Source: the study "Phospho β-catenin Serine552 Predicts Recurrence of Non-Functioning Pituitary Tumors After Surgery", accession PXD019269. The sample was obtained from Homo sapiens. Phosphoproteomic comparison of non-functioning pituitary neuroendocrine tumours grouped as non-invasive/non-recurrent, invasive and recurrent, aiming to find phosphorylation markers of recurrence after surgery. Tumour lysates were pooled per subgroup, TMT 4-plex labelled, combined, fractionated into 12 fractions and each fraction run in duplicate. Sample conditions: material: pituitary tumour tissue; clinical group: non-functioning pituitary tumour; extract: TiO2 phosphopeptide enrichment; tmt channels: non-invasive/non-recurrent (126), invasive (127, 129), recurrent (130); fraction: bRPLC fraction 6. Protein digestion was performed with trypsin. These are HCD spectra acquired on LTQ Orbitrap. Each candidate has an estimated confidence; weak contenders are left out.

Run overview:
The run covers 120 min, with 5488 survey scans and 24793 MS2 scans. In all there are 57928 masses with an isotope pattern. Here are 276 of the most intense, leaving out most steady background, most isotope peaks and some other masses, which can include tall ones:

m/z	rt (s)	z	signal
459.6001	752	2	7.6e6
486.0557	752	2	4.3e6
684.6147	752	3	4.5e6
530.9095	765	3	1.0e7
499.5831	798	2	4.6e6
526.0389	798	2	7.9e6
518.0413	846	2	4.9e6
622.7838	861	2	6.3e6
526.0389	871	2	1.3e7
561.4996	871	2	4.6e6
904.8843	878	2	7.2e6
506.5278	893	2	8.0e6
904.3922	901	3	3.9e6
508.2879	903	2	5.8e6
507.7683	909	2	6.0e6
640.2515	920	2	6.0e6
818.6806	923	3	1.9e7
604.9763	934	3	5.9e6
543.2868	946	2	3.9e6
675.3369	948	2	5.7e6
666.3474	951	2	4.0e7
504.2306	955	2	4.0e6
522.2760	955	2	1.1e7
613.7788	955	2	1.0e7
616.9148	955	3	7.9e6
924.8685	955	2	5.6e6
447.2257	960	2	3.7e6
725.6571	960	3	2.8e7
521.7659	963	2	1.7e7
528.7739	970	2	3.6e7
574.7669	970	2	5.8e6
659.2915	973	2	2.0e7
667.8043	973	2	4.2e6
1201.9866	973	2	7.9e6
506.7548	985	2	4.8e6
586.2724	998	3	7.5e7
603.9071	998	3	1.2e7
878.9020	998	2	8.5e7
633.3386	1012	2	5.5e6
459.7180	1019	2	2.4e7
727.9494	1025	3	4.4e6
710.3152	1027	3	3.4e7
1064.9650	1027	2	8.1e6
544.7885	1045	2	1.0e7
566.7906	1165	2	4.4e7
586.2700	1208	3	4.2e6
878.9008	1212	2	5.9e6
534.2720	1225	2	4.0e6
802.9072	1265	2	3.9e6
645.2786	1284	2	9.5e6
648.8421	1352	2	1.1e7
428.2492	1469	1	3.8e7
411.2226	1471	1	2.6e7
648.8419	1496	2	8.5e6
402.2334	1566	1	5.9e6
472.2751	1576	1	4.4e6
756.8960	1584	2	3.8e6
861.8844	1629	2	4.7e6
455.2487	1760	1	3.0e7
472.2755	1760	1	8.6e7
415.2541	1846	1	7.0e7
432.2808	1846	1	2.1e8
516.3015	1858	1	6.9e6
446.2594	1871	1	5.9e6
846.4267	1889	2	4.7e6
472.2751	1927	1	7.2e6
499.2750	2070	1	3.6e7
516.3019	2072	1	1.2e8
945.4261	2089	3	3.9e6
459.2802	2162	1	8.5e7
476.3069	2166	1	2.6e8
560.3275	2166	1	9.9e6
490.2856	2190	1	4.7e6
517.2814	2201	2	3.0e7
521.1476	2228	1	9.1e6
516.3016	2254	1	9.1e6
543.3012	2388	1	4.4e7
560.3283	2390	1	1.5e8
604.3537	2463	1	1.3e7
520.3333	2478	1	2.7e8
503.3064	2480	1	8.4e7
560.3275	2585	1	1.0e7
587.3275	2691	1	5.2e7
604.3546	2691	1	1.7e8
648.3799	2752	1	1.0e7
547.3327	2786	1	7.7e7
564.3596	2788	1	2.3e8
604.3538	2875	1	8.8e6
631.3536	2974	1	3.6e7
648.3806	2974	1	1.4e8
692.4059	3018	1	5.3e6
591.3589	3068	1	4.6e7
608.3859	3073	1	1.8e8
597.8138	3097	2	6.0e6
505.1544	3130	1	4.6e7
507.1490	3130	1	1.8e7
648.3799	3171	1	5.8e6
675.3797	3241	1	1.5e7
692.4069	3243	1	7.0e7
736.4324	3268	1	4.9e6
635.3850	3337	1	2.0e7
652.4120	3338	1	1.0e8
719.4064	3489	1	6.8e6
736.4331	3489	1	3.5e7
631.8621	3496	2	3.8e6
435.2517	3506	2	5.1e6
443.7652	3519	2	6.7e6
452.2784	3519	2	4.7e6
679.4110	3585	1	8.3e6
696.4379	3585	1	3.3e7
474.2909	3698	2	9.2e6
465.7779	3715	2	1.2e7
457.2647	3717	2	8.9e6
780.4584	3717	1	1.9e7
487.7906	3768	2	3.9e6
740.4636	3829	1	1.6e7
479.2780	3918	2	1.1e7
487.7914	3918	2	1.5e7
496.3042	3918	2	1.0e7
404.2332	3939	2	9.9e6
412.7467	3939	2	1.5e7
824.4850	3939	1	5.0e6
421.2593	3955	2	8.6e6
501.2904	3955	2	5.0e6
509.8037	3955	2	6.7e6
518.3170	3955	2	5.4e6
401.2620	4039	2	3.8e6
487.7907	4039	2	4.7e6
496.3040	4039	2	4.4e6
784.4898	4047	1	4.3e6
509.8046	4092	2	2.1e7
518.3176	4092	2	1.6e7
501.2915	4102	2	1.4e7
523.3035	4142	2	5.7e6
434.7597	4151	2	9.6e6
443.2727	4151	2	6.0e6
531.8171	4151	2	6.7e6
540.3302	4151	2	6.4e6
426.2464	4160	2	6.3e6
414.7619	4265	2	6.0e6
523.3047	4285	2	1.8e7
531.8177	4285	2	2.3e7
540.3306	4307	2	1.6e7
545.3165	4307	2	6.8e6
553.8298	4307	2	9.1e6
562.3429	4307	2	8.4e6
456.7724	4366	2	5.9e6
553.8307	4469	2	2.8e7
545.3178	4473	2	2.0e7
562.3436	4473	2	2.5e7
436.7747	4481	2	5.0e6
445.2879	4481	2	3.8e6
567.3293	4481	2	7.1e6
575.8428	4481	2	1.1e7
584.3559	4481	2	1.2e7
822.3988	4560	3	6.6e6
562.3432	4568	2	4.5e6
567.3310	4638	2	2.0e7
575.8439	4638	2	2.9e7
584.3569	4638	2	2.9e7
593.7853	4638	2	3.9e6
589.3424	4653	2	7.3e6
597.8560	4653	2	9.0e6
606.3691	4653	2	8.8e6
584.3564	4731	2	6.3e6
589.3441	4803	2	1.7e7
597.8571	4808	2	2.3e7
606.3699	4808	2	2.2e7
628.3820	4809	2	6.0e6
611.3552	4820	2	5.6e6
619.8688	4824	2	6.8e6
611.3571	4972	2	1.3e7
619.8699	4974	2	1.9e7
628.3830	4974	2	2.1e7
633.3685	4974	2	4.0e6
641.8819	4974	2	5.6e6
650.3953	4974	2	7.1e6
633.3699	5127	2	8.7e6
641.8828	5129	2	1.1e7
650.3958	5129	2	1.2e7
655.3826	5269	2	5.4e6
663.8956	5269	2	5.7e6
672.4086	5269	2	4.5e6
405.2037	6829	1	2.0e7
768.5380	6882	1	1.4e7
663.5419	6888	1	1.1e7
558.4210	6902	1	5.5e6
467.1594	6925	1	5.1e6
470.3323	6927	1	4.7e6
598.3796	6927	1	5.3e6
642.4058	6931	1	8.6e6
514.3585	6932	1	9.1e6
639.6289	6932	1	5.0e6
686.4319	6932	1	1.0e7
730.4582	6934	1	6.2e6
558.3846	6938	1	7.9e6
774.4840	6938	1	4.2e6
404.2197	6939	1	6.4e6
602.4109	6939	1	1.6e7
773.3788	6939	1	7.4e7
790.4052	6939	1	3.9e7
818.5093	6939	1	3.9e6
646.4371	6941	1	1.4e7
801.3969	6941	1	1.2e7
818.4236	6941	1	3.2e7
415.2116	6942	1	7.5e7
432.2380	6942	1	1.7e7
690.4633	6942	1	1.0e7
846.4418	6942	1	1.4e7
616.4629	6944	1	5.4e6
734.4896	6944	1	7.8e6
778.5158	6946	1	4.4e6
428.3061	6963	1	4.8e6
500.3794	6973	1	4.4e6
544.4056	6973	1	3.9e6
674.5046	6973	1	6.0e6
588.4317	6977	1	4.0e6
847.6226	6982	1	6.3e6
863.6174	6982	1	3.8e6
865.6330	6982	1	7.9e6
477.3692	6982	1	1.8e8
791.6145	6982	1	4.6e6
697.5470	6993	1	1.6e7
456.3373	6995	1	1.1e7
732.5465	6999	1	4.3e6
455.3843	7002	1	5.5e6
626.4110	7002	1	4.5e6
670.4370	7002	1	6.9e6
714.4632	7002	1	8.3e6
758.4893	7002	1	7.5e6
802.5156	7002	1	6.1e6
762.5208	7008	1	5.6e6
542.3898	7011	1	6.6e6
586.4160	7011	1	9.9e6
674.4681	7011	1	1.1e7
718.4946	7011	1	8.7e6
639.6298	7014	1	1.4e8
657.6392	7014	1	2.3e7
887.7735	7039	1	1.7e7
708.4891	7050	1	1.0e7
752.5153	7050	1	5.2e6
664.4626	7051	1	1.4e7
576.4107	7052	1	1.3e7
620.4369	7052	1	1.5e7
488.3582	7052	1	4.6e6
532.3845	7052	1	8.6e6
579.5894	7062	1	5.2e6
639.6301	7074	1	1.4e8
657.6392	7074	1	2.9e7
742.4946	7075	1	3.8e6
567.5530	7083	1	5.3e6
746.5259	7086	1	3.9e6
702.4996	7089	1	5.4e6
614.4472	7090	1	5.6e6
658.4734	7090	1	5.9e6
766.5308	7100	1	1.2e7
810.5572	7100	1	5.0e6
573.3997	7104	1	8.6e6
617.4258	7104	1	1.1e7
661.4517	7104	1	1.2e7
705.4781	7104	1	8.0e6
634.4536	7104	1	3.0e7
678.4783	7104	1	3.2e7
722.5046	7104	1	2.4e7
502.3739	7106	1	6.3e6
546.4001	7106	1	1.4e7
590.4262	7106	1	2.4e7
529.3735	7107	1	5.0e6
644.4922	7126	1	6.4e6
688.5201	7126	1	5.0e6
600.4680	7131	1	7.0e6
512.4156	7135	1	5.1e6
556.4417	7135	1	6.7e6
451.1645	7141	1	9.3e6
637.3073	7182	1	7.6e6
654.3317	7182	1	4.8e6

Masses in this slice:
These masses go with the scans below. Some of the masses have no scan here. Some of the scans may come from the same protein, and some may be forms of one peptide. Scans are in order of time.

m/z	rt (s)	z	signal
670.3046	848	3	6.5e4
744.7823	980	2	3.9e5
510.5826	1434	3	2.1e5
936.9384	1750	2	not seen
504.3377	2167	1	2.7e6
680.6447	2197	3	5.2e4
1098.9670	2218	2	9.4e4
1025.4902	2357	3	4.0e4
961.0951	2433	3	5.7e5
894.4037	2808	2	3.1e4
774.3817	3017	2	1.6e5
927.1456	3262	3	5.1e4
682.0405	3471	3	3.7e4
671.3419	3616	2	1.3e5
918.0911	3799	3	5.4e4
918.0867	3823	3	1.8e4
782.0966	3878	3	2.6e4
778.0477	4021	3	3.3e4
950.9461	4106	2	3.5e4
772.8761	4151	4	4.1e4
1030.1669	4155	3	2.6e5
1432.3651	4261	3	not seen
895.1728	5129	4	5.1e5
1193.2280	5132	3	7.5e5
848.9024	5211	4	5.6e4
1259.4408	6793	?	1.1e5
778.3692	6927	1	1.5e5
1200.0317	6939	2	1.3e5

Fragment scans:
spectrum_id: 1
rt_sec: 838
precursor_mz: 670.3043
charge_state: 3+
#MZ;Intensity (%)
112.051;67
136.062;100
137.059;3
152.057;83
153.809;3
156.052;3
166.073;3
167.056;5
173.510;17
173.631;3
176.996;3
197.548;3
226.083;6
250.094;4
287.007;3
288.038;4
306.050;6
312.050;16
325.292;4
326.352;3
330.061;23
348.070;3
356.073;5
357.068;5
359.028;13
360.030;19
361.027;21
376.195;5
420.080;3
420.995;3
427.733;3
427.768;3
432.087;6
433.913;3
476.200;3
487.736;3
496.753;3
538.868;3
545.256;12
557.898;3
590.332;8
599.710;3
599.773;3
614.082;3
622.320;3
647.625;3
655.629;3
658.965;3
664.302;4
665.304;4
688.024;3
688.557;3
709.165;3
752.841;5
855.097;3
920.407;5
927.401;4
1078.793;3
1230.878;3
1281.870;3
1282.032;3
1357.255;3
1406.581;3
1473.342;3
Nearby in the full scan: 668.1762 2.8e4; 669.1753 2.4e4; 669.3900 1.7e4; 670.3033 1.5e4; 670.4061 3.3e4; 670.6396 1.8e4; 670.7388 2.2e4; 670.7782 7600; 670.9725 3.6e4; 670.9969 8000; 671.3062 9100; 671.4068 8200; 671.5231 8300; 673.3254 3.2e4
Possible identities:
- [+229.1629]-EGSRGEEDTGQEEGGSR 0.90
Source protein: E3 ubiquitin-protein ligase HUWE1 (HUWE1, Q7Z6Z7)
Assigned peaks: {"y4+": 376.195, "b7++": 487.736, "b8++": 545.256, "p-H2O+++": 664.302, "b12++": 752.841, "y9+": 920.407}

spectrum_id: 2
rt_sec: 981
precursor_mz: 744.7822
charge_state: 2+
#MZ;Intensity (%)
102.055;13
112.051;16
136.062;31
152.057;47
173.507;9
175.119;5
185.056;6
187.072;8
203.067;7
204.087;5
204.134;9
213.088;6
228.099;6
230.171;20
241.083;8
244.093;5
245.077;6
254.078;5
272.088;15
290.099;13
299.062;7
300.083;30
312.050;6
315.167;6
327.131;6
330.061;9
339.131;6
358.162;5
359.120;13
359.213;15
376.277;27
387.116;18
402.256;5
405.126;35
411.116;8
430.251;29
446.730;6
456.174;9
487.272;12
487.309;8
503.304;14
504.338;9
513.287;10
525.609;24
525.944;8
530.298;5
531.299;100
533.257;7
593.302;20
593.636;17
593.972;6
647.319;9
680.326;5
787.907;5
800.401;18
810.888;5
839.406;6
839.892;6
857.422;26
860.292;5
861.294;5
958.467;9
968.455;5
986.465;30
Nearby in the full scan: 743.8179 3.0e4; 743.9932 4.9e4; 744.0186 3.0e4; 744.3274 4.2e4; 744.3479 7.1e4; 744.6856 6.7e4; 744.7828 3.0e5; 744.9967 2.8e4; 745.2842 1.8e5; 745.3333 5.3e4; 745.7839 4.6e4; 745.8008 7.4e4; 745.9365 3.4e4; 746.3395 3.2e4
Possible identities:
- [+229.1629]-EATPDGGEDSDS[+79.9663] 0.65
- [+229.1629]-EATPDGGEDS[+79.9663]DS 0.35
Source protein: Dysbindin (DTNBP1, Q96EV8)
Assigned peaks (first sequence): {"imm. E": 102.055, "y2-H3PO4+": 203.067, "tag ion": 230.171, "internal GGE": 244.093, "y3-H3PO4+": 290.099, "internal PDGG": 327.131, "internal DGGE": 359.120, "b1+": 359.213, "a2+": 402.256, "y4-H3PO4+": 405.126, "b2+": 430.251, "internal PDGGE": 456.174, "a3+": 503.304, "b3-H2O+": 513.287, "b3+": 531.299, "b6+": 800.401, "b7-H2O+": 839.406, "b7+": 857.422, "y9-H3PO4+": 860.292, "y9-H3PO4+ isotope": 861.294, "a8+": 958.467, "b8-H2O+": 968.455, "b8+": 986.465}

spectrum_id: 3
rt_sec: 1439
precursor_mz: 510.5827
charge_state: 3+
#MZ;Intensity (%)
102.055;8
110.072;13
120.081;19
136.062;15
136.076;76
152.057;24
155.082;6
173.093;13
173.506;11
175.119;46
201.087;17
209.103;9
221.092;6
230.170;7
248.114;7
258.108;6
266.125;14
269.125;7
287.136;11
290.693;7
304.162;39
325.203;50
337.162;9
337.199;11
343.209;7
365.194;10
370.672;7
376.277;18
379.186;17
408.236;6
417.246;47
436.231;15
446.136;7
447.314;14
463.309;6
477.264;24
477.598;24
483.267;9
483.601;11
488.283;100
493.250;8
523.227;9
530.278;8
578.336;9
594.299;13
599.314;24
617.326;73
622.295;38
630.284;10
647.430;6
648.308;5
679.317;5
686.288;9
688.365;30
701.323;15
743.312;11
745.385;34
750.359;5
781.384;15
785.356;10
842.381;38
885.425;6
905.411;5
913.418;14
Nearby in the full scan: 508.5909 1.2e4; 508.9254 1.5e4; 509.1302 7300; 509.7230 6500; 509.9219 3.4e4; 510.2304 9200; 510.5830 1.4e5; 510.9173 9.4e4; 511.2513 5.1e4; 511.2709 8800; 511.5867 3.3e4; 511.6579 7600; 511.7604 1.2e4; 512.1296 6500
Possible identities: unidentified

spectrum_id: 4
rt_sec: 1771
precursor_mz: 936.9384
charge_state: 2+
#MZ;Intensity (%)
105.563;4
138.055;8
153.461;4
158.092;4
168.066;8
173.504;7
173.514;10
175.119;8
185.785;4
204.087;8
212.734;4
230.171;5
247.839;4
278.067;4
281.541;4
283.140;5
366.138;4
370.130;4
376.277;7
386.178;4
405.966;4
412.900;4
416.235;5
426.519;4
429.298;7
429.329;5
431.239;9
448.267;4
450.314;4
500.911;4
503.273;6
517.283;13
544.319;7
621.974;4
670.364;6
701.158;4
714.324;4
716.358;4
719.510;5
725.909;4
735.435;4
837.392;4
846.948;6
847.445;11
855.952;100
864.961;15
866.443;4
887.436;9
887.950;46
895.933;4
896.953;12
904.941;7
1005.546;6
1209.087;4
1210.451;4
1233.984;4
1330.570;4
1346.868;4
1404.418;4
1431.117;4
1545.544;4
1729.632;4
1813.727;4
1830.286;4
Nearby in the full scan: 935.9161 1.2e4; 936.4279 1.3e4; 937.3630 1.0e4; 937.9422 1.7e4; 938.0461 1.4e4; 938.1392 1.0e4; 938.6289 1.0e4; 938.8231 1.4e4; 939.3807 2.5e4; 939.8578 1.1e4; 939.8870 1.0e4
Possible identities:
- [+229.1629]-GETPVNS[+79.9663]TM[+15.9949]SIGQAR 0.50
- [+229.1629]-GETPVNSTM[+15.9949]S[+79.9663]IGQAR 0.20
- [+229.1629]-GETPVNST[+79.9663]M[+15.9949]SIGQAR 0.15
Source protein: Guanine nucleotide-binding protein G(I)/G(S)/G(O) subunit gamma-3 (GNG3, P63215)
Assigned peaks (first sequence): {"y1-NH3+": 158.092, "y1+": 175.119, "tag ion": 230.171, "b2+": 416.235, "y4+": 431.239, "b3+": 517.283, "y5+": 544.319, "p-H3PO4++": 887.950, "p-CH4SO++": 904.941}

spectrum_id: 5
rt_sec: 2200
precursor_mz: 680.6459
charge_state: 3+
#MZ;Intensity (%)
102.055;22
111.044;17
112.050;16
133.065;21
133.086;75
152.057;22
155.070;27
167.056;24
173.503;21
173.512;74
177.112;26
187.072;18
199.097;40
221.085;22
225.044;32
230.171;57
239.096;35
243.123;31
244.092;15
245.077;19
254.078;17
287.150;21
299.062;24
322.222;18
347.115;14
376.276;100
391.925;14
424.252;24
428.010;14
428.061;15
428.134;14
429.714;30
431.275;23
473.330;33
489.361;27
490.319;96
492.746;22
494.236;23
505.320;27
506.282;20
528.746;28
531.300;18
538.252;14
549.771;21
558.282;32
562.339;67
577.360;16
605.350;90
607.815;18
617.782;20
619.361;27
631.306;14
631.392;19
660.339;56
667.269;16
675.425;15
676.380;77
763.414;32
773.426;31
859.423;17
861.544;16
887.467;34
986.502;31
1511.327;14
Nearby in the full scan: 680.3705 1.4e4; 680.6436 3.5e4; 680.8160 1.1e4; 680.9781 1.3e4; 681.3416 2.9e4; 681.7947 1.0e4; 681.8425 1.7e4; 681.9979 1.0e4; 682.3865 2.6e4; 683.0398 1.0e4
Possible identities:
- [+229.1629]-EFVSS[+79.9663]DESSSGENK[+229.1629] 0.45
- [+229.1629]-EFVS[+79.9663]SDESSSGENK[+229.1629] 0.45
- [+229.1629]-EFVSSDES[+79.9663]SSGENK[+229.1629] 0.05
Source protein: FACT complex subunit SSRP1 (SSRP1, Q08945)
Assigned peaks (first sequence): {"imm. E": 102.055, "tag ion": 230.171, "y1+": 376.276, "y2+": 490.319, "b2+": 506.282, "a3+": 577.360, "b3+": 605.350, "y3+": 619.361, "y4+": 676.380, "y5+": 763.414}

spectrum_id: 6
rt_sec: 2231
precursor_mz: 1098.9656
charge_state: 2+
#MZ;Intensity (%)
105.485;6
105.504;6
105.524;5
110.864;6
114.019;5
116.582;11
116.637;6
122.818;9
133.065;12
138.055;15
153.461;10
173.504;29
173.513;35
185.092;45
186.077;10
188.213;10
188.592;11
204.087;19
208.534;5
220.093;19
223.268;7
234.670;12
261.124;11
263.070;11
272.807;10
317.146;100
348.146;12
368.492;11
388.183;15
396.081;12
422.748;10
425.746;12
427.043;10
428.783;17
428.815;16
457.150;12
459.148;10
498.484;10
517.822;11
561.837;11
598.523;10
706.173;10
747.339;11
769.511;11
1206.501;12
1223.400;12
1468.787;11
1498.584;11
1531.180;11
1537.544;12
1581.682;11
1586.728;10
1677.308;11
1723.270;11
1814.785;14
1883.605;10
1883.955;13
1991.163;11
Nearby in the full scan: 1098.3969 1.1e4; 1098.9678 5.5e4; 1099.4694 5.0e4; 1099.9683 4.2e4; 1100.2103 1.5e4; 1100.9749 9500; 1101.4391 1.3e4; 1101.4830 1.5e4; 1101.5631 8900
Possible identities:
- [+229.1629]-SGEDESQEDVLM[+15.9949]DEAPSN 0.65
Source protein: E3 ubiquitin-protein ligase HUWE1 (HUWE1, Q7Z6Z7), if the peptide is right
Assigned peaks: {"y2+": 220.093, "y3+": 317.146, "y4+": 388.183, "b5+": 747.339, "b9+": 1206.501}

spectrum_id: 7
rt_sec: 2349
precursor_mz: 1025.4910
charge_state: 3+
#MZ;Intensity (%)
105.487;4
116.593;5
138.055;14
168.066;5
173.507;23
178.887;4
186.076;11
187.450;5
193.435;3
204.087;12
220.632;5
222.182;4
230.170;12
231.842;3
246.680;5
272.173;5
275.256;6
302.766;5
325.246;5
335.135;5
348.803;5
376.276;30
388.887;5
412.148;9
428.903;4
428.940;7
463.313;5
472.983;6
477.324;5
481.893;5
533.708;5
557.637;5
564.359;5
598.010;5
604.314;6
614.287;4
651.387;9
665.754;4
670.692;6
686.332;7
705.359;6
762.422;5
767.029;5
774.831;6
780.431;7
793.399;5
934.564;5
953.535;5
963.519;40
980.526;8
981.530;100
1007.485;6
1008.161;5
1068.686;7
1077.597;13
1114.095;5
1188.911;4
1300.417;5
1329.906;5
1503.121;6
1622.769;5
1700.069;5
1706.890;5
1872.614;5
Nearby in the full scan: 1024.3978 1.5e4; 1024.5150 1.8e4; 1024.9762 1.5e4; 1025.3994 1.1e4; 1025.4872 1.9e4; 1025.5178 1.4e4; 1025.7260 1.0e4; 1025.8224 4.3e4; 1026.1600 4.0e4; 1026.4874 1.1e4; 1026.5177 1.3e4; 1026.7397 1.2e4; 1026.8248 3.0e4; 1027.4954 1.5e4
Possible identities:
- [+229.1629]-DTSATSQSVNGS[+79.9663]PQAEQPSLESTSK[+229.1629] 0.80
- [+229.1629]-DTSATS[+79.9663]QSVNGSPQAEQPSLESTSK[+229.1629] 0.05
Source protein: Zinc finger C3HC-type protein 1 (ZC3HC1, Q86WB0)
Assigned peaks (first sequence): {"tag ion": 230.170, "y1+": 376.276, "y2+": 463.313, "y3+": 564.359, "b4+": 604.314, "y4+": 651.387, "b5+": 705.359, "y5-H2O+": 762.422, "y5+": 780.431, "y7-NH3+": 963.519, "b8+": 1007.485, "y8+": 1077.597}

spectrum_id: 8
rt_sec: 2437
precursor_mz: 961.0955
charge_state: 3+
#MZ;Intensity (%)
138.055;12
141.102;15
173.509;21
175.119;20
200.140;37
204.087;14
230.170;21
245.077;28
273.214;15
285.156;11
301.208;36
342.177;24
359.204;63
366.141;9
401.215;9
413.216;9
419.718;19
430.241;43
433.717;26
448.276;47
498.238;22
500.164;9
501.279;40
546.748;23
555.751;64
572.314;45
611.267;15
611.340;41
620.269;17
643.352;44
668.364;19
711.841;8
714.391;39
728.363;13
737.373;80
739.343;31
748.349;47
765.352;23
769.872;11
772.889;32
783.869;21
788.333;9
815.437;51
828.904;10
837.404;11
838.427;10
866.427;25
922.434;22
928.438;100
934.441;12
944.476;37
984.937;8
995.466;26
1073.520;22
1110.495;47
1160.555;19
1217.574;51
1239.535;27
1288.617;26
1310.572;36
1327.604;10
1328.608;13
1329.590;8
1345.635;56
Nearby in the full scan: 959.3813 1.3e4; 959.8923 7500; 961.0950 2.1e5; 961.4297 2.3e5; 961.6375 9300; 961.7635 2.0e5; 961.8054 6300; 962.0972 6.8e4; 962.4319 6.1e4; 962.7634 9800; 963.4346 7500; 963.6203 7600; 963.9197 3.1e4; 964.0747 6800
Possible identities:
- [+229.1629]-NEVT[+79.9663]LEFHQNDDAEVS[+79.9663]LM[+15.9949]EVR as its M+1 isotope 0.50
Source protein: FACT complex subunit SSRP1 (SSRP1, Q08945), if the peptide is right
Assigned peaks: {"y1+": 175.119, "tag ion": 230.170, "b11-H3PO4++": 769.872, "a5+": 838.427, "b5+": 866.427, "b6+": 995.466}

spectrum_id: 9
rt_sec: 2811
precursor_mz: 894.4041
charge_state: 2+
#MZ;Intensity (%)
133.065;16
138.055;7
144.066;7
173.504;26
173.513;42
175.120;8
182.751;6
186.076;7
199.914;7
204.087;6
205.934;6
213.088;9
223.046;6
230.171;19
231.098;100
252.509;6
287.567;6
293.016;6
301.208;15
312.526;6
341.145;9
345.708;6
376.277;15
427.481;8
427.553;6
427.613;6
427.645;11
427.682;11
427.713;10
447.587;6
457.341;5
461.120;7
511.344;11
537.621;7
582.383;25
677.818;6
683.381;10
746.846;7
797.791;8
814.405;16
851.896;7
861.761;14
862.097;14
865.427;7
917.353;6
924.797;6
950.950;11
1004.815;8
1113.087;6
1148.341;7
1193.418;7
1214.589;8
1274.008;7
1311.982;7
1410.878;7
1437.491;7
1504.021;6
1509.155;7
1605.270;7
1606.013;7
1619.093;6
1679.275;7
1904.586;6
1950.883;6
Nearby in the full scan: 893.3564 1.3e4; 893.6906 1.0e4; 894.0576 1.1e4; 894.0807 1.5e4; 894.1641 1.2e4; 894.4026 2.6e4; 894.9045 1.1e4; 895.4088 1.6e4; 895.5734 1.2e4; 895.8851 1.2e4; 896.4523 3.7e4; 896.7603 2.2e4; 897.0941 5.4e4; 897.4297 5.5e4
Possible identities:
- [+229.1629]-APLATGEDDDDEVPD 0.80
Source protein: Transcription factor BTF3 (BTF3, P20290), if the peptide is right
Assigned peaks: {"y2-H2O+": 213.088, "tag ion": 230.171, "y2+": 231.098, "b1+": 301.208, "internal DDDD": 461.120, "b3+": 511.344, "b4+": 582.383}

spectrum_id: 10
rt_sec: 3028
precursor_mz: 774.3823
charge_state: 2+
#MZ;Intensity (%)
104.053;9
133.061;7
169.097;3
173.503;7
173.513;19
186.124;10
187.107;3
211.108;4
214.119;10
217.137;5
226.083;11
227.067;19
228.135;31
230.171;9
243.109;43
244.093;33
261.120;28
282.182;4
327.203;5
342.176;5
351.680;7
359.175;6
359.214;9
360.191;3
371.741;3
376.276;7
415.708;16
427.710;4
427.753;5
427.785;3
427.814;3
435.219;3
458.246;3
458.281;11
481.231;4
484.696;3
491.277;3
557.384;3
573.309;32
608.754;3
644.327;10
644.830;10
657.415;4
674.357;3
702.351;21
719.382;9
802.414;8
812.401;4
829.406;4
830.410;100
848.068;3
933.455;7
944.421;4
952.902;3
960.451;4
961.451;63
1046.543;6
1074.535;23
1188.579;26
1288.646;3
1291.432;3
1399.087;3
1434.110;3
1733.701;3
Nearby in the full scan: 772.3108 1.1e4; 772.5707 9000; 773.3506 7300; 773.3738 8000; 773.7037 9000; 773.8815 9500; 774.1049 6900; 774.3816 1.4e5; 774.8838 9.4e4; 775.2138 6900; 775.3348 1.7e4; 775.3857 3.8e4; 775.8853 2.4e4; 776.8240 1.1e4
Possible identities:
- [+229.1629]-EVDEQMLNVQN 0.99
Source protein: Tubulin beta-4B chain (TUBB4B, P68371) (or a close relative)
Assigned peaks: {"imm. M": 104.053, "y1+": 133.061, "internal NV-CO": 186.124, "internal NV": 214.119, "internal LN": 228.135, "tag ion": 230.171, "y2-H2O+": 243.109, "y2-NH3+": 244.093, "y2+": 261.120, "internal LNV": 327.203, "y3-H2O+": 342.176, "internal MLN": 359.175, "b1+": 359.214, "y3+": 360.191, "internal MLNV": 458.246, "b2+": 458.281, "b3+": 573.309, "a4+": 674.357, "b4+": 702.351, "a5+": 802.414, "b5-H2O+": 812.401, "b5+": 830.410, "a6+": 933.455, "b6-NH3+": 944.421, "b6+": 961.451, "a7+": 1046.543, "b7+": 1074.535, "b8+": 1188.579}

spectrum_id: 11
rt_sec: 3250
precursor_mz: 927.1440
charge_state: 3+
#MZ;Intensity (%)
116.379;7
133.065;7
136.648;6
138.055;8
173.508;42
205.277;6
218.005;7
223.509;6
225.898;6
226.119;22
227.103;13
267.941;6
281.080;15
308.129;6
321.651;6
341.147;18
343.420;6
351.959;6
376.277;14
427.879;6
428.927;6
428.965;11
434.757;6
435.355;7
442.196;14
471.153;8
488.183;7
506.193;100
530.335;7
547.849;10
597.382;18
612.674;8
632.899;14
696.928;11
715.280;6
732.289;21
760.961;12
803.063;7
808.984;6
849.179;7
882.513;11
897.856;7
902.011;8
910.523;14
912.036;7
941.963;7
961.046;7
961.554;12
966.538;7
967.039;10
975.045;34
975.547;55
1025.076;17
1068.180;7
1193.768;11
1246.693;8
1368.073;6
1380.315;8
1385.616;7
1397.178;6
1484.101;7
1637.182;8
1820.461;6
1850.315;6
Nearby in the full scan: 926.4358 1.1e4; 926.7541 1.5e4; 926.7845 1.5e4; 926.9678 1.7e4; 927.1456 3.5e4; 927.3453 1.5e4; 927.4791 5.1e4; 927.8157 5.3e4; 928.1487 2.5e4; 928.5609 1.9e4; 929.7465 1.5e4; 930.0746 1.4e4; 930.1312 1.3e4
Possible identities:
- [+229.1629]-VLRPQVTAVAQQNQGEVPEPQDM[+15.9949] 0.90
Source protein: Cytoplasmic dynein 1 heavy chain 1 (DYNC1H1, Q14204)
Assigned peaks: {"y2+": 281.080, "internal PQD": 341.147, "y4-CH4SO+": 442.196, "y4-H2O+": 488.183, "y4+": 506.193, "b8++": 547.849, "b9++": 597.382, "b10++": 632.899, "b11++": 696.928, "y6+": 732.289, "b12++": 760.961, "b13-H2O++": 808.984, "b15-NH3++": 902.011, "b15++": 910.523, "b16-NH3++": 966.538, "b16-NH3++ isotope": 967.039, "b16++": 975.045, "b16++ isotope": 975.547, "b9+": 1193.768}

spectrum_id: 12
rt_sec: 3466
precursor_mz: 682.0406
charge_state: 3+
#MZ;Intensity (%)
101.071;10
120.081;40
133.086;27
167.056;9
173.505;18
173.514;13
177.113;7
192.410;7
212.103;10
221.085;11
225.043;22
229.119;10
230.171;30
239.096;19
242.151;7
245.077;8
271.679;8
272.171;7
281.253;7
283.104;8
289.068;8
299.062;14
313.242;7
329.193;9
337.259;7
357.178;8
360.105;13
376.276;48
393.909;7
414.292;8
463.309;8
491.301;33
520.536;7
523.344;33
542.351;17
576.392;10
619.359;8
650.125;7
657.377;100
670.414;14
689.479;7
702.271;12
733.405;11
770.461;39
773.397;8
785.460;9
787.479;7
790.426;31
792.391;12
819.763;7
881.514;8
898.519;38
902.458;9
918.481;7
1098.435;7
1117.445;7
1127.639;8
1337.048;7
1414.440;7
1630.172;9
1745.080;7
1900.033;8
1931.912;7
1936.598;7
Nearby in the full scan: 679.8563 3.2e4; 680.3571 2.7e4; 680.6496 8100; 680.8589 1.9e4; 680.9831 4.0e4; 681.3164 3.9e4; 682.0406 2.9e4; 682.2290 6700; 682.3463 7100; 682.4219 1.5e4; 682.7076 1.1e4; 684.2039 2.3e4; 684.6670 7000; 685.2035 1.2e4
Possible identities:
- [+229.1629]-IAQDPSSVSPGGTGGQK[+229.1629] 0.65
Source protein: Autophagy-related protein 9B (ATG9B, Q674R7), if the peptide is right
Assigned peaks: {"imm. Q": 101.071, "tag ion": 230.171, "y1+": 376.276, "b2+": 414.292, "b3+": 542.351, "b4+": 657.377}

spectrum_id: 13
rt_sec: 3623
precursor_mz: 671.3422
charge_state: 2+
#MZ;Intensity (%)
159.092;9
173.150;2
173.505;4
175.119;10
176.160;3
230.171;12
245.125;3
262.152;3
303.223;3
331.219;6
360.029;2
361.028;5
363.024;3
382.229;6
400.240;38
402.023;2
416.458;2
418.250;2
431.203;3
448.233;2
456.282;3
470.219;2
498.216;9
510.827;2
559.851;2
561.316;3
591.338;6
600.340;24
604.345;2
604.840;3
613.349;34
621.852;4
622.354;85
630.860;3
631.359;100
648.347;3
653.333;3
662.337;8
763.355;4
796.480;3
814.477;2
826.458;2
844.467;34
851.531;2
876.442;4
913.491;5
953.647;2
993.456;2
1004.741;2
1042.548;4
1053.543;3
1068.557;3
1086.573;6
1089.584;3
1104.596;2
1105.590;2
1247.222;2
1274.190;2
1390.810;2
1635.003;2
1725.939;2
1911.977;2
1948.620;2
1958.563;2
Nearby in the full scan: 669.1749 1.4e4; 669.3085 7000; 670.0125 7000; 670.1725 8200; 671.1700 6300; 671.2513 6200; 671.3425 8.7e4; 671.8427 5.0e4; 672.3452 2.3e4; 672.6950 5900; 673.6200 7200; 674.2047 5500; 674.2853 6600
Possible identities:
- [+229.1629]-TS[+79.9663]PVSLWSR 0.99
Source protein: Spectrin beta chain, erythrocytic (SPTB, P11277)
Assigned peaks: {"imm. W": 159.092, "y1+": 175.119, "tag ion": 230.171, "y2-NH3+": 245.125, "y2+": 262.152, "a1+": 303.223, "b1+": 331.219, "b2-H3PO4+": 400.240, "y3-NH3+": 431.203, "y3+": 448.233, "a2+": 470.219, "b2+": 498.216, "y4+": 561.316, "p-H3PO4++": 622.354, "y5+": 648.347, "p-H2O++": 662.337, "b5-H2O+": 763.355, "b6-H3PO4+": 796.480, "y7-H2O+": 826.458, "y7+": 844.467, "b6-H2O+": 876.442, "y8-H3PO4+": 913.491, "y8-H2O+": 993.456}

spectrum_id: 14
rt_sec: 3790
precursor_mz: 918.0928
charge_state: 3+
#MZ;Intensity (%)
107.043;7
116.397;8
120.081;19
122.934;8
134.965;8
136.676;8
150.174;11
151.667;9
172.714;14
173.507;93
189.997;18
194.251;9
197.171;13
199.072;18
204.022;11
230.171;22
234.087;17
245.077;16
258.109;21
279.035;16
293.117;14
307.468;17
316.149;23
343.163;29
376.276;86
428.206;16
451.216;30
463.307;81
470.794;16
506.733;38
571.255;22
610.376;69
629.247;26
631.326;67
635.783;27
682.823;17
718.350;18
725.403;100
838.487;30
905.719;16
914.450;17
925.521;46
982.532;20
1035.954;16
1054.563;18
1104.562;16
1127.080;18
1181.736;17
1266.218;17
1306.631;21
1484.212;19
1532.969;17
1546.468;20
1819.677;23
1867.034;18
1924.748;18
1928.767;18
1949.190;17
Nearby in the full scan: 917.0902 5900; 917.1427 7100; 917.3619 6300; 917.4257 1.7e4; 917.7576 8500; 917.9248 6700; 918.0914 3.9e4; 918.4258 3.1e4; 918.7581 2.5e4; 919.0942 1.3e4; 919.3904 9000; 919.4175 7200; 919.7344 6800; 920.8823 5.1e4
Possible identities:
- [+229.1629]-GQESSS[+79.9663]DQEQVDVESIDFSK[+229.1629] 0.80
- [+229.1629]-GQESS[+79.9663]SDQEQVDVESIDFSK[+229.1629] 0.05
Source protein: Chromosome alignment-maintaining phosphoprotein 1 (CHAMP1, Q96JM3)
Assigned peaks (first sequence): {"imm. F": 120.081, "tag ion": 230.171, "internal VES": 316.149, "internal QVD": 343.163, "y1+": 376.276, "y2+": 463.307, "y3+": 610.376, "b4+": 631.326, "b5+": 718.350, "y4+": 725.403, "y5+": 838.487, "y6+": 925.521, "y7+": 1054.563}

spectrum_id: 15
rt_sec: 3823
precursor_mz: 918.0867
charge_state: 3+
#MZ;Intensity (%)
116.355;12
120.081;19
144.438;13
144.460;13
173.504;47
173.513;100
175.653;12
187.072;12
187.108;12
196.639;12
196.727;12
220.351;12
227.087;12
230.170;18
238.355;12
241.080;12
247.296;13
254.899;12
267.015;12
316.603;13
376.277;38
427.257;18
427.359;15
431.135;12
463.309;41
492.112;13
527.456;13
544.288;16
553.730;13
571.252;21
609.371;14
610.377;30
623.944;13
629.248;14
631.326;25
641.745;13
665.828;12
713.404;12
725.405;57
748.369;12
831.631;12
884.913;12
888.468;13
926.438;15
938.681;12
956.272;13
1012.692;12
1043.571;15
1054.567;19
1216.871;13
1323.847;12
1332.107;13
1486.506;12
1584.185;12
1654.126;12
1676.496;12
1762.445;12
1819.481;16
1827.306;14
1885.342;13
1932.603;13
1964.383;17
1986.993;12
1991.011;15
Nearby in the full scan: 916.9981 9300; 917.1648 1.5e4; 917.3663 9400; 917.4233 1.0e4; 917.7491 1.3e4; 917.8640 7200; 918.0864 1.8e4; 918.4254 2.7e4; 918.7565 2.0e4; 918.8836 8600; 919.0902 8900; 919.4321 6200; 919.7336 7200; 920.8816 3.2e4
Possible identities:
- [+229.1629]-GQESSS[+79.9663]DQEQVDVESIDFSK[+229.1629] 0.45
- [+229.1629]-GQESS[+79.9663]SDQEQVDVESIDFSK[+229.1629] 0.45
Source protein: Chromosome alignment-maintaining phosphoprotein 1 (CHAMP1, Q96JM3)
Assigned peaks (first sequence): {"imm. F": 120.081, "tag ion": 230.170, "y1+": 376.277, "y2+": 463.309, "b3+": 544.288, "y3+": 610.377, "b4+": 631.326, "y4+": 725.405, "y7+": 1054.567}

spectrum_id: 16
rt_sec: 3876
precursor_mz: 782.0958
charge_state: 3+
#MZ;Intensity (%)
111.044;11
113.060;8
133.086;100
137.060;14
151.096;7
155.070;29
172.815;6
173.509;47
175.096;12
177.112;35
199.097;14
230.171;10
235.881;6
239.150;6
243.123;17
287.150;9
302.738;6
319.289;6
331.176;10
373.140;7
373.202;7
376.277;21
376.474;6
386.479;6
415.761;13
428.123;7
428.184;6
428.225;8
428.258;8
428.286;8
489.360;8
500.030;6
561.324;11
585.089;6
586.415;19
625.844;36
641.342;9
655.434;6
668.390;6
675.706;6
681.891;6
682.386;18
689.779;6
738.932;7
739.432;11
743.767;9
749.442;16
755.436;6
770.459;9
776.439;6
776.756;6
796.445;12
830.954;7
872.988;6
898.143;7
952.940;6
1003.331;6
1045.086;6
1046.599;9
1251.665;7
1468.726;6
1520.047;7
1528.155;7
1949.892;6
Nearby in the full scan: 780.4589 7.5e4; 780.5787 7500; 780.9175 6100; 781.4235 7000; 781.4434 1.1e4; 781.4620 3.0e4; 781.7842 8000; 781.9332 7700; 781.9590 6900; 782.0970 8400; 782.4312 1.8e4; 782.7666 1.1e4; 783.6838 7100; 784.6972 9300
Possible identities:
- [+229.1629]-K[+229.1629]QDYQEILDS[+79.9663]PIK[+229.1629] 0.99
Source protein: Solute carrier family 35 member G2 (SLC35G2, Q8TBE7)
Assigned peaks: {"tag ion": 230.171, "y1+": 376.277, "b3++": 415.761, "y2+": 489.360, "b5++": 561.324, "y3+": 586.415, "b6++": 625.844, "y4-H3PO4+": 655.434, "b7++": 682.386, "b8++": 738.932, "b8++ isotope": 739.432, "p-H3PO4+++": 749.442, "y5-H3PO4+": 770.459, "b9++": 796.445, "b10-H3PO4++": 830.954}

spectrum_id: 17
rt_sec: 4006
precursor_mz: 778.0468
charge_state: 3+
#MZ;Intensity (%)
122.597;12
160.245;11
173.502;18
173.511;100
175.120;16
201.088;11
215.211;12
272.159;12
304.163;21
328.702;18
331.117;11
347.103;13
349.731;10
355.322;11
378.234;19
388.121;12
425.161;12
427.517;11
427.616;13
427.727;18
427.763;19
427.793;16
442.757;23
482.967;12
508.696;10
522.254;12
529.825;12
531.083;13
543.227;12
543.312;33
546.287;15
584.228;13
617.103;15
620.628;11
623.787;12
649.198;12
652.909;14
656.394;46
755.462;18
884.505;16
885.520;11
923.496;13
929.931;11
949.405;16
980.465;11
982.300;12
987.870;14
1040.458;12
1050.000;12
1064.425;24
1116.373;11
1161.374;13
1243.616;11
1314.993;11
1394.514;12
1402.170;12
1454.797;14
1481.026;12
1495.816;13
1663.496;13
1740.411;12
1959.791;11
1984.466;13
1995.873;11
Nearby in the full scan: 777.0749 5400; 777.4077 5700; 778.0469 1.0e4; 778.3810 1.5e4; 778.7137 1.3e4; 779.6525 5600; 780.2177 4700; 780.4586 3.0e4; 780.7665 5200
Possible identities:
- [+229.1629]-GQQLVEAAEIDC[+57.0215]QDLEER 0.99
Source protein: Spectrin beta chain, erythrocytic (SPTB, P11277)
Assigned peaks: {"y1+": 175.120, "y2+": 304.163, "b3+": 543.312, "y4+": 546.287, "b4+": 656.394, "b5+": 755.462, "b6+": 884.505, "y7+": 949.405, "y8+": 1064.425}

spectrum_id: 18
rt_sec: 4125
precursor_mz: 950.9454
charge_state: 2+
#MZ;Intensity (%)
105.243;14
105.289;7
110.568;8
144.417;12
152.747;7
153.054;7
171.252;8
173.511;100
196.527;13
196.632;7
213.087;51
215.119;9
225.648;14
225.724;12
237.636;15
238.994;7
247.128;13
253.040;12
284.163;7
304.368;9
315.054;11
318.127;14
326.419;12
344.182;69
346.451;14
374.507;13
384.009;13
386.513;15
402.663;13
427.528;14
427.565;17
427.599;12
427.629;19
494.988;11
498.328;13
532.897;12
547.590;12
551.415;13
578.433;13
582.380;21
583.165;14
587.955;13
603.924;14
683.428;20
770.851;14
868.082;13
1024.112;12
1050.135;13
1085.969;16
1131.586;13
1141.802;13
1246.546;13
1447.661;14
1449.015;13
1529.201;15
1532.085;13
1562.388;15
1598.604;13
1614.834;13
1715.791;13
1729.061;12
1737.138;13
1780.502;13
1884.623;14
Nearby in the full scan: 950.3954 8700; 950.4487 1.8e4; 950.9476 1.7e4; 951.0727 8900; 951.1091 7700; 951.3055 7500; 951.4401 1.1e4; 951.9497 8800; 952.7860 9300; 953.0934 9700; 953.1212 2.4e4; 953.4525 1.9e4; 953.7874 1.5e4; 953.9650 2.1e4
Possible identities:
- [+229.1629]-APLATGEDDDDEVPDL 0.45
Source protein: Transcription factor BTF3 (BTF3, P20290), if the peptide is right
Assigned peaks: {"y2+": 247.128, "y3+": 344.182, "b4+": 582.380, "b5+": 683.428}

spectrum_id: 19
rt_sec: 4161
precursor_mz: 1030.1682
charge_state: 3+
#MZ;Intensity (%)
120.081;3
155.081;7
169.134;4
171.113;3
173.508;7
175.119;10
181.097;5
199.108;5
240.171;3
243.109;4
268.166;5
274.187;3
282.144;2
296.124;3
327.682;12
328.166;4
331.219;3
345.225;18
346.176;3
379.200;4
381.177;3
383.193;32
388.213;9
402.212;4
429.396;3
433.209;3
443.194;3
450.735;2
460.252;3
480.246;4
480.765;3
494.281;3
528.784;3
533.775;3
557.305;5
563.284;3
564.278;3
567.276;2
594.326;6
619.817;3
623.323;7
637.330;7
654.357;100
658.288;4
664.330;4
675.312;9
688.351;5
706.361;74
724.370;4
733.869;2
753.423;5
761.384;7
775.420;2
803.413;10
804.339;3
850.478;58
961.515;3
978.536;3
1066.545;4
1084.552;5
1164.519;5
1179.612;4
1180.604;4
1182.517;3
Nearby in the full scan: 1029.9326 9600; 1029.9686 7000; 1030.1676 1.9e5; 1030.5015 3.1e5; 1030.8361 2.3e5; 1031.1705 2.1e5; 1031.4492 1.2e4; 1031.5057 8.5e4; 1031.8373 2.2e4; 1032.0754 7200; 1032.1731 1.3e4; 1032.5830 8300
Possible identities:
- [+229.1629]-TYET[+79.9663]PPPSPGLDPTFSNQPVPPDAVR 0.95
Source protein: MAGUK p55 subfamily member 2 (MPP2, Q14168)
Assigned peaks: {"imm. F": 120.081, "internal PG": 155.081, "internal GL": 171.113, "y1+": 175.119, "internal PT-H2O": 181.097, "internal PT": 199.108, "internal NQ": 243.109, "internal PGL": 268.166, "y2+": 274.187, "internal PPS": 282.144, "y6++": 327.682, "internal PTF-H2O": 328.166, "b1+": 331.219, "y3+": 345.225, "internal PTF": 346.176, "internal PPPS": 379.200, "internal PPDA": 381.177, "internal PGLD": 383.193, "internal PTFS": 433.209, "y4+": 460.252, "internal PGLDP": 480.246, "y9-H2O++": 480.765, "b2+": 494.281, "y5+": 557.305, "internal PSPGLD": 567.276, "b3+": 623.323, "y6-NH3+": 637.330, "y6+": 654.357, "internal PTFSNQ": 675.312, "b4-H3PO4+": 706.361, "y7+": 753.423, "b5-H3PO4+": 803.413, "b4+": 804.339, "y8+": 850.478, "y9-NH3+": 961.515, "y9+": 978.536, "b8-H3PO4+": 1084.552, "b8-H2O+": 1164.519, "y11+": 1179.612}

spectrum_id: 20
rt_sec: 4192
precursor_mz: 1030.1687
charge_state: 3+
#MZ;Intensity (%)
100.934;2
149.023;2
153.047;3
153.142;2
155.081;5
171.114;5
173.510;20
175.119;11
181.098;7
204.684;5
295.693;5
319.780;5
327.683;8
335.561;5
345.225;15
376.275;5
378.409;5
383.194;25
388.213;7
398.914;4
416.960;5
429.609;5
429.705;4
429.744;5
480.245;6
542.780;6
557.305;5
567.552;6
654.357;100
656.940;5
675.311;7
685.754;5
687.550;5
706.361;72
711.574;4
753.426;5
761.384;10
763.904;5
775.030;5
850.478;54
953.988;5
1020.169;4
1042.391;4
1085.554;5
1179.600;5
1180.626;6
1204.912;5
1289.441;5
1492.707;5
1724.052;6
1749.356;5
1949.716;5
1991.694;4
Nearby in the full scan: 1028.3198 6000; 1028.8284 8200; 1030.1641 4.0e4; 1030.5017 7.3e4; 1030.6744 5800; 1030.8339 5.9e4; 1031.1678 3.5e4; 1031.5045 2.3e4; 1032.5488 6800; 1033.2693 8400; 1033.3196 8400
Same precursor as scan 19. Recurring here: that scan's y1+, y3+, y5+, y6+, y6++, y7+ and y8+.
Possible identities:
- [+229.1629]-TYET[+79.9663]PPPSPGLDPTFSNQPVPPDAVR 0.60
- [+229.1629]-TYETPPPS[+79.9663]PGLDPTFSNQPVPPDAVR 0.25
Source protein: MAGUK p55 subfamily member 2 (MPP2, Q14168)
Assigned peaks (first sequence): {"internal PG": 155.081, "internal GL": 171.114, "y1+": 175.119, "y6++": 327.683, "y3+": 345.225, "internal PGLD": 383.194, "internal PGLDP": 480.245, "y5+": 557.305, "y6+": 654.357, "internal PTFSNQ": 675.311, "b4-H3PO4+": 706.361, "y7+": 753.426, "y8+": 850.478, "y18++": 953.988, "y21-H2O++": 1085.554}

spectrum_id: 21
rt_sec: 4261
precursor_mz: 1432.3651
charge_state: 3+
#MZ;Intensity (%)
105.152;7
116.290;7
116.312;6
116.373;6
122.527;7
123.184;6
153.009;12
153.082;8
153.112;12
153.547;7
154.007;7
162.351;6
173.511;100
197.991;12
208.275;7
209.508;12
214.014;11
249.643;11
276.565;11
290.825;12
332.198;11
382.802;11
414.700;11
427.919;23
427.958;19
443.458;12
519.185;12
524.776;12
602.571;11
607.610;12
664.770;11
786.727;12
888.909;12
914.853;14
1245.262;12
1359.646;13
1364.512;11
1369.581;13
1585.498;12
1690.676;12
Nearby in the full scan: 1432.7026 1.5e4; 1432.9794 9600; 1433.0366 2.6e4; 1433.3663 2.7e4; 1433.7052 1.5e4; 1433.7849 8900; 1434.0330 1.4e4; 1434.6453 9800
Possible identities: no reliable match

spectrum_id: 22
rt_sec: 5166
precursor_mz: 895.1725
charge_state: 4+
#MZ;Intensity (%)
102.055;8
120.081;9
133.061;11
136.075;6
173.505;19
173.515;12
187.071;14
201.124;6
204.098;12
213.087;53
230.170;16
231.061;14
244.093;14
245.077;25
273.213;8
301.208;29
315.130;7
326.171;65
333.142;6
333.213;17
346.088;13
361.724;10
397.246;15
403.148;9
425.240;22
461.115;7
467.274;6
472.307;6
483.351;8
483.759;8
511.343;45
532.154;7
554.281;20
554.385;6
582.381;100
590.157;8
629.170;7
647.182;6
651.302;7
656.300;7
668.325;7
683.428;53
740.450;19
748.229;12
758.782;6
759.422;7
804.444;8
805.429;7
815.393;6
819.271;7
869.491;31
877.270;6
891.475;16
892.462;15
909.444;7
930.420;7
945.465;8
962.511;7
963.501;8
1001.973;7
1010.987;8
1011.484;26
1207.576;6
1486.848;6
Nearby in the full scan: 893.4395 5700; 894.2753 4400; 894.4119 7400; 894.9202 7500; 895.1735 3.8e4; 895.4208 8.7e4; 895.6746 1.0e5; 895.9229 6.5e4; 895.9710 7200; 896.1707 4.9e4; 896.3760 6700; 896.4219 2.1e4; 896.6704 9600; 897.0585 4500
Possible identities:
- [+229.1629]-APLATGEDDDDEVPDLVENFDEASK[+229.1629]NEAN 0.90
Source protein: Transcription factor BTF3 (BTF3, P20290)
Assigned peaks: {"imm. E": 102.055, "imm. F": 120.081, "y1+": 133.061, "y2-NH3+": 187.071, "y2+": 204.098, "internal PD": 213.087, "tag ion": 230.170, "internal DD": 231.061, "internal EN": 244.093, "internal ED": 245.077, "a1+": 273.213, "b1+": 301.208, "y3-H2O+": 315.130, "internal EVP": 326.171, "y3+": 333.142, "internal DDD": 346.088, "internal TGED": 403.148, "internal VPDL": 425.240, "internal DDDD": 461.115, "internal K[+229.1629]N": 472.307, "a3+": 483.351, "b3+": 511.343, "internal PDLVE": 554.281, "a4+": 554.385, "b4+": 582.381, "y10-H2O++": 668.325, "b5+": 683.428, "b6+": 740.450, "y5+": 804.444, "b7+": 869.491, "y6+": 891.475, "y7+": 962.511, "y16-H2O++": 1001.973, "y16++": 1010.987}

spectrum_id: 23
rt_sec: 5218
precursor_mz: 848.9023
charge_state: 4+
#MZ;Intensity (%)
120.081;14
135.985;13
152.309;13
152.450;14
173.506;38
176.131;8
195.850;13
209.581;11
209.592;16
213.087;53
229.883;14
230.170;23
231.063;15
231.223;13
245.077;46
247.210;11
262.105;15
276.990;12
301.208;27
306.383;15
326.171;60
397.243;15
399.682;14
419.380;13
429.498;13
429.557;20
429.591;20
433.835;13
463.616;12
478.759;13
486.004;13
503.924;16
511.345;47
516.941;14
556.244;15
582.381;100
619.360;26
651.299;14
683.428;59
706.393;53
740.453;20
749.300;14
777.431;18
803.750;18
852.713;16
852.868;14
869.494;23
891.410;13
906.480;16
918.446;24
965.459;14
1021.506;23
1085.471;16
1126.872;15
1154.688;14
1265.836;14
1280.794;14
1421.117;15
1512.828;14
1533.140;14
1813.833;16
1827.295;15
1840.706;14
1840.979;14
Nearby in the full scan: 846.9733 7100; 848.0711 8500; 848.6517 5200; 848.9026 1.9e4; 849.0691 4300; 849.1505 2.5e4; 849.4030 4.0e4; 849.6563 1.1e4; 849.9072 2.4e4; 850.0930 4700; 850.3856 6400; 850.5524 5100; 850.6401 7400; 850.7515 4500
Against scan 22, this peptide measures about 185.08 Da lighter. Recurring here: that scan's b1+, b3+, b4+, b5+, b6+ and b7+. Shifted by that mass, divided by the ion's charge: scan 22's y5+ to 619.360 (y3+ here), y6+ to 706.393 (y4+ here), y7+ to 777.431 (y5+ here), y16++ to 918.446 (y14++ here).
Possible identities:
- [+229.1629]-APLATGEDDDDEVPDLVENFDEASK[+229.1629]NE 0.99
Source protein: Transcription factor BTF3 (BTF3, P20290)
Assigned peaks: {"imm. F": 120.081, "tag ion": 230.170, "y2-NH3+": 245.077, "y2+": 262.105, "b1+": 301.208, "internal EVP": 326.171, "b3+": 511.345, "b4+": 582.381, "y3+": 619.360, "b5+": 683.428, "y4+": 706.393, "b6+": 740.453, "y5+": 777.431, "b7+": 869.494, "y6+": 906.480, "y14++": 918.446, "y7+": 1021.506}

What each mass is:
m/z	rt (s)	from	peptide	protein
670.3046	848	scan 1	[+229.1629]-EGSRGEEDTGQEEGGSR	HUWE1
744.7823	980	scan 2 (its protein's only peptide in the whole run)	[+229.1629]-EATPDGGEDSDS[+79.9663] (site uncertain)	DTNBP1 (rests on one peptide)
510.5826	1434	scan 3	unknown	-
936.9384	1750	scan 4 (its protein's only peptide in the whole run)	[+229.1629]-GETPVNS[+79.9663]TM[+15.9949]SIGQAR (site uncertain)	GNG3 (rests on one peptide)
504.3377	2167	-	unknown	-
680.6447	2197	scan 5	[+229.1629]-EFVSS[+79.9663]DESSSGENK[+229.1629] (site uncertain)	SSRP1
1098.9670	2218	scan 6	[+229.1629]-SGEDESQEDVLM[+15.9949]DEAPSN (uncertain)	HUWE1, if the peptide is right
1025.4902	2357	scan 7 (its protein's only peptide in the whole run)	[+229.1629]-DTSATSQSVNGS[+79.9663]PQAEQPSLESTSK[+229.1629] (site uncertain)	ZC3HC1 (rests on one peptide)
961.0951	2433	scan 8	[+229.1629]-NEVT[+79.9663]LEFHQNDDAEVS[+79.9663]LM[+15.9949]EVR as its M+1 isotope (uncertain)	SSRP1, if the peptide is right
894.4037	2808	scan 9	[+229.1629]-APLATGEDDDDEVPD (uncertain)	BTF3, if the peptide is right
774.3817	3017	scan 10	[+229.1629]-EVDEQMLNVQN	TUBB4B (or a close relative)
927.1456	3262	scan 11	[+229.1629]-VLRPQVTAVAQQNQGEVPEPQDM[+15.9949]	DYNC1H1
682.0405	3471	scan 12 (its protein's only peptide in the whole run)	[+229.1629]-IAQDPSSVSPGGTGGQK[+229.1629] (uncertain)	ATG9B, if the peptide is right (rests on one peptide)
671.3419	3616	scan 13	[+229.1629]-TS[+79.9663]PVSLWSR	SPTB
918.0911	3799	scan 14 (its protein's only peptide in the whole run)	[+229.1629]-GQESSS[+79.9663]DQEQVDVESIDFSK[+229.1629] (site uncertain)	CHAMP1 (rests on one peptide)
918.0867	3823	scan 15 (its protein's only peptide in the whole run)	[+229.1629]-GQESSS[+79.9663]DQEQVDVESIDFSK[+229.1629] (site uncertain)	CHAMP1 (rests on one peptide)
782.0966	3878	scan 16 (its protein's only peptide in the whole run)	[+229.1629]-K[+229.1629]QDYQEILDS[+79.9663]PIK[+229.1629]	SLC35G2 (rests on one peptide)
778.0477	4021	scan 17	[+229.1629]-GQQLVEAAEIDC[+57.0215]QDLEER	SPTB
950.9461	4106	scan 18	[+229.1629]-APLATGEDDDDEVPDL (only a guess)	BTF3, if the peptide is right
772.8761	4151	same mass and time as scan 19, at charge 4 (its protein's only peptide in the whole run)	[+229.1629]-TYET[+79.9663]PPPSPGLDPTFSNQPVPPDAVR	MPP2 (rests on one peptide)
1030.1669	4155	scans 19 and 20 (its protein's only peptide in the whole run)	[+229.1629]-TYET[+79.9663]PPPSPGLDPTFSNQPVPPDAVR	MPP2 (rests on one peptide)
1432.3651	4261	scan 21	unknown	-
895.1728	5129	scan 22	[+229.1629]-APLATGEDDDDEVPDLVENFDEASK[+229.1629]NEAN	BTF3
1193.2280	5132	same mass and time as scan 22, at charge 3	[+229.1629]-APLATGEDDDDEVPDLVENFDEASK[+229.1629]NEAN	BTF3
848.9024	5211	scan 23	[+229.1629]-APLATGEDDDDEVPDLVENFDEASK[+229.1629]NE	BTF3
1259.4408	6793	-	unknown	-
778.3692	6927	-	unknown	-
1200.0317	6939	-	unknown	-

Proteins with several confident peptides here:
- Scans 13 and 17: 2 peptides of Spectrin beta chain, erythrocytic (SPTB, P11277). These scans cover residues 1541-1558 and 2113-2121 of its 2137 residues.
- Scans 22 and 23: 2 peptides of Transcription factor BTF3 (BTF3, P20290). These scans cover residues 178-206 of its 206 residues. Scans 9 and 18 may belong here too.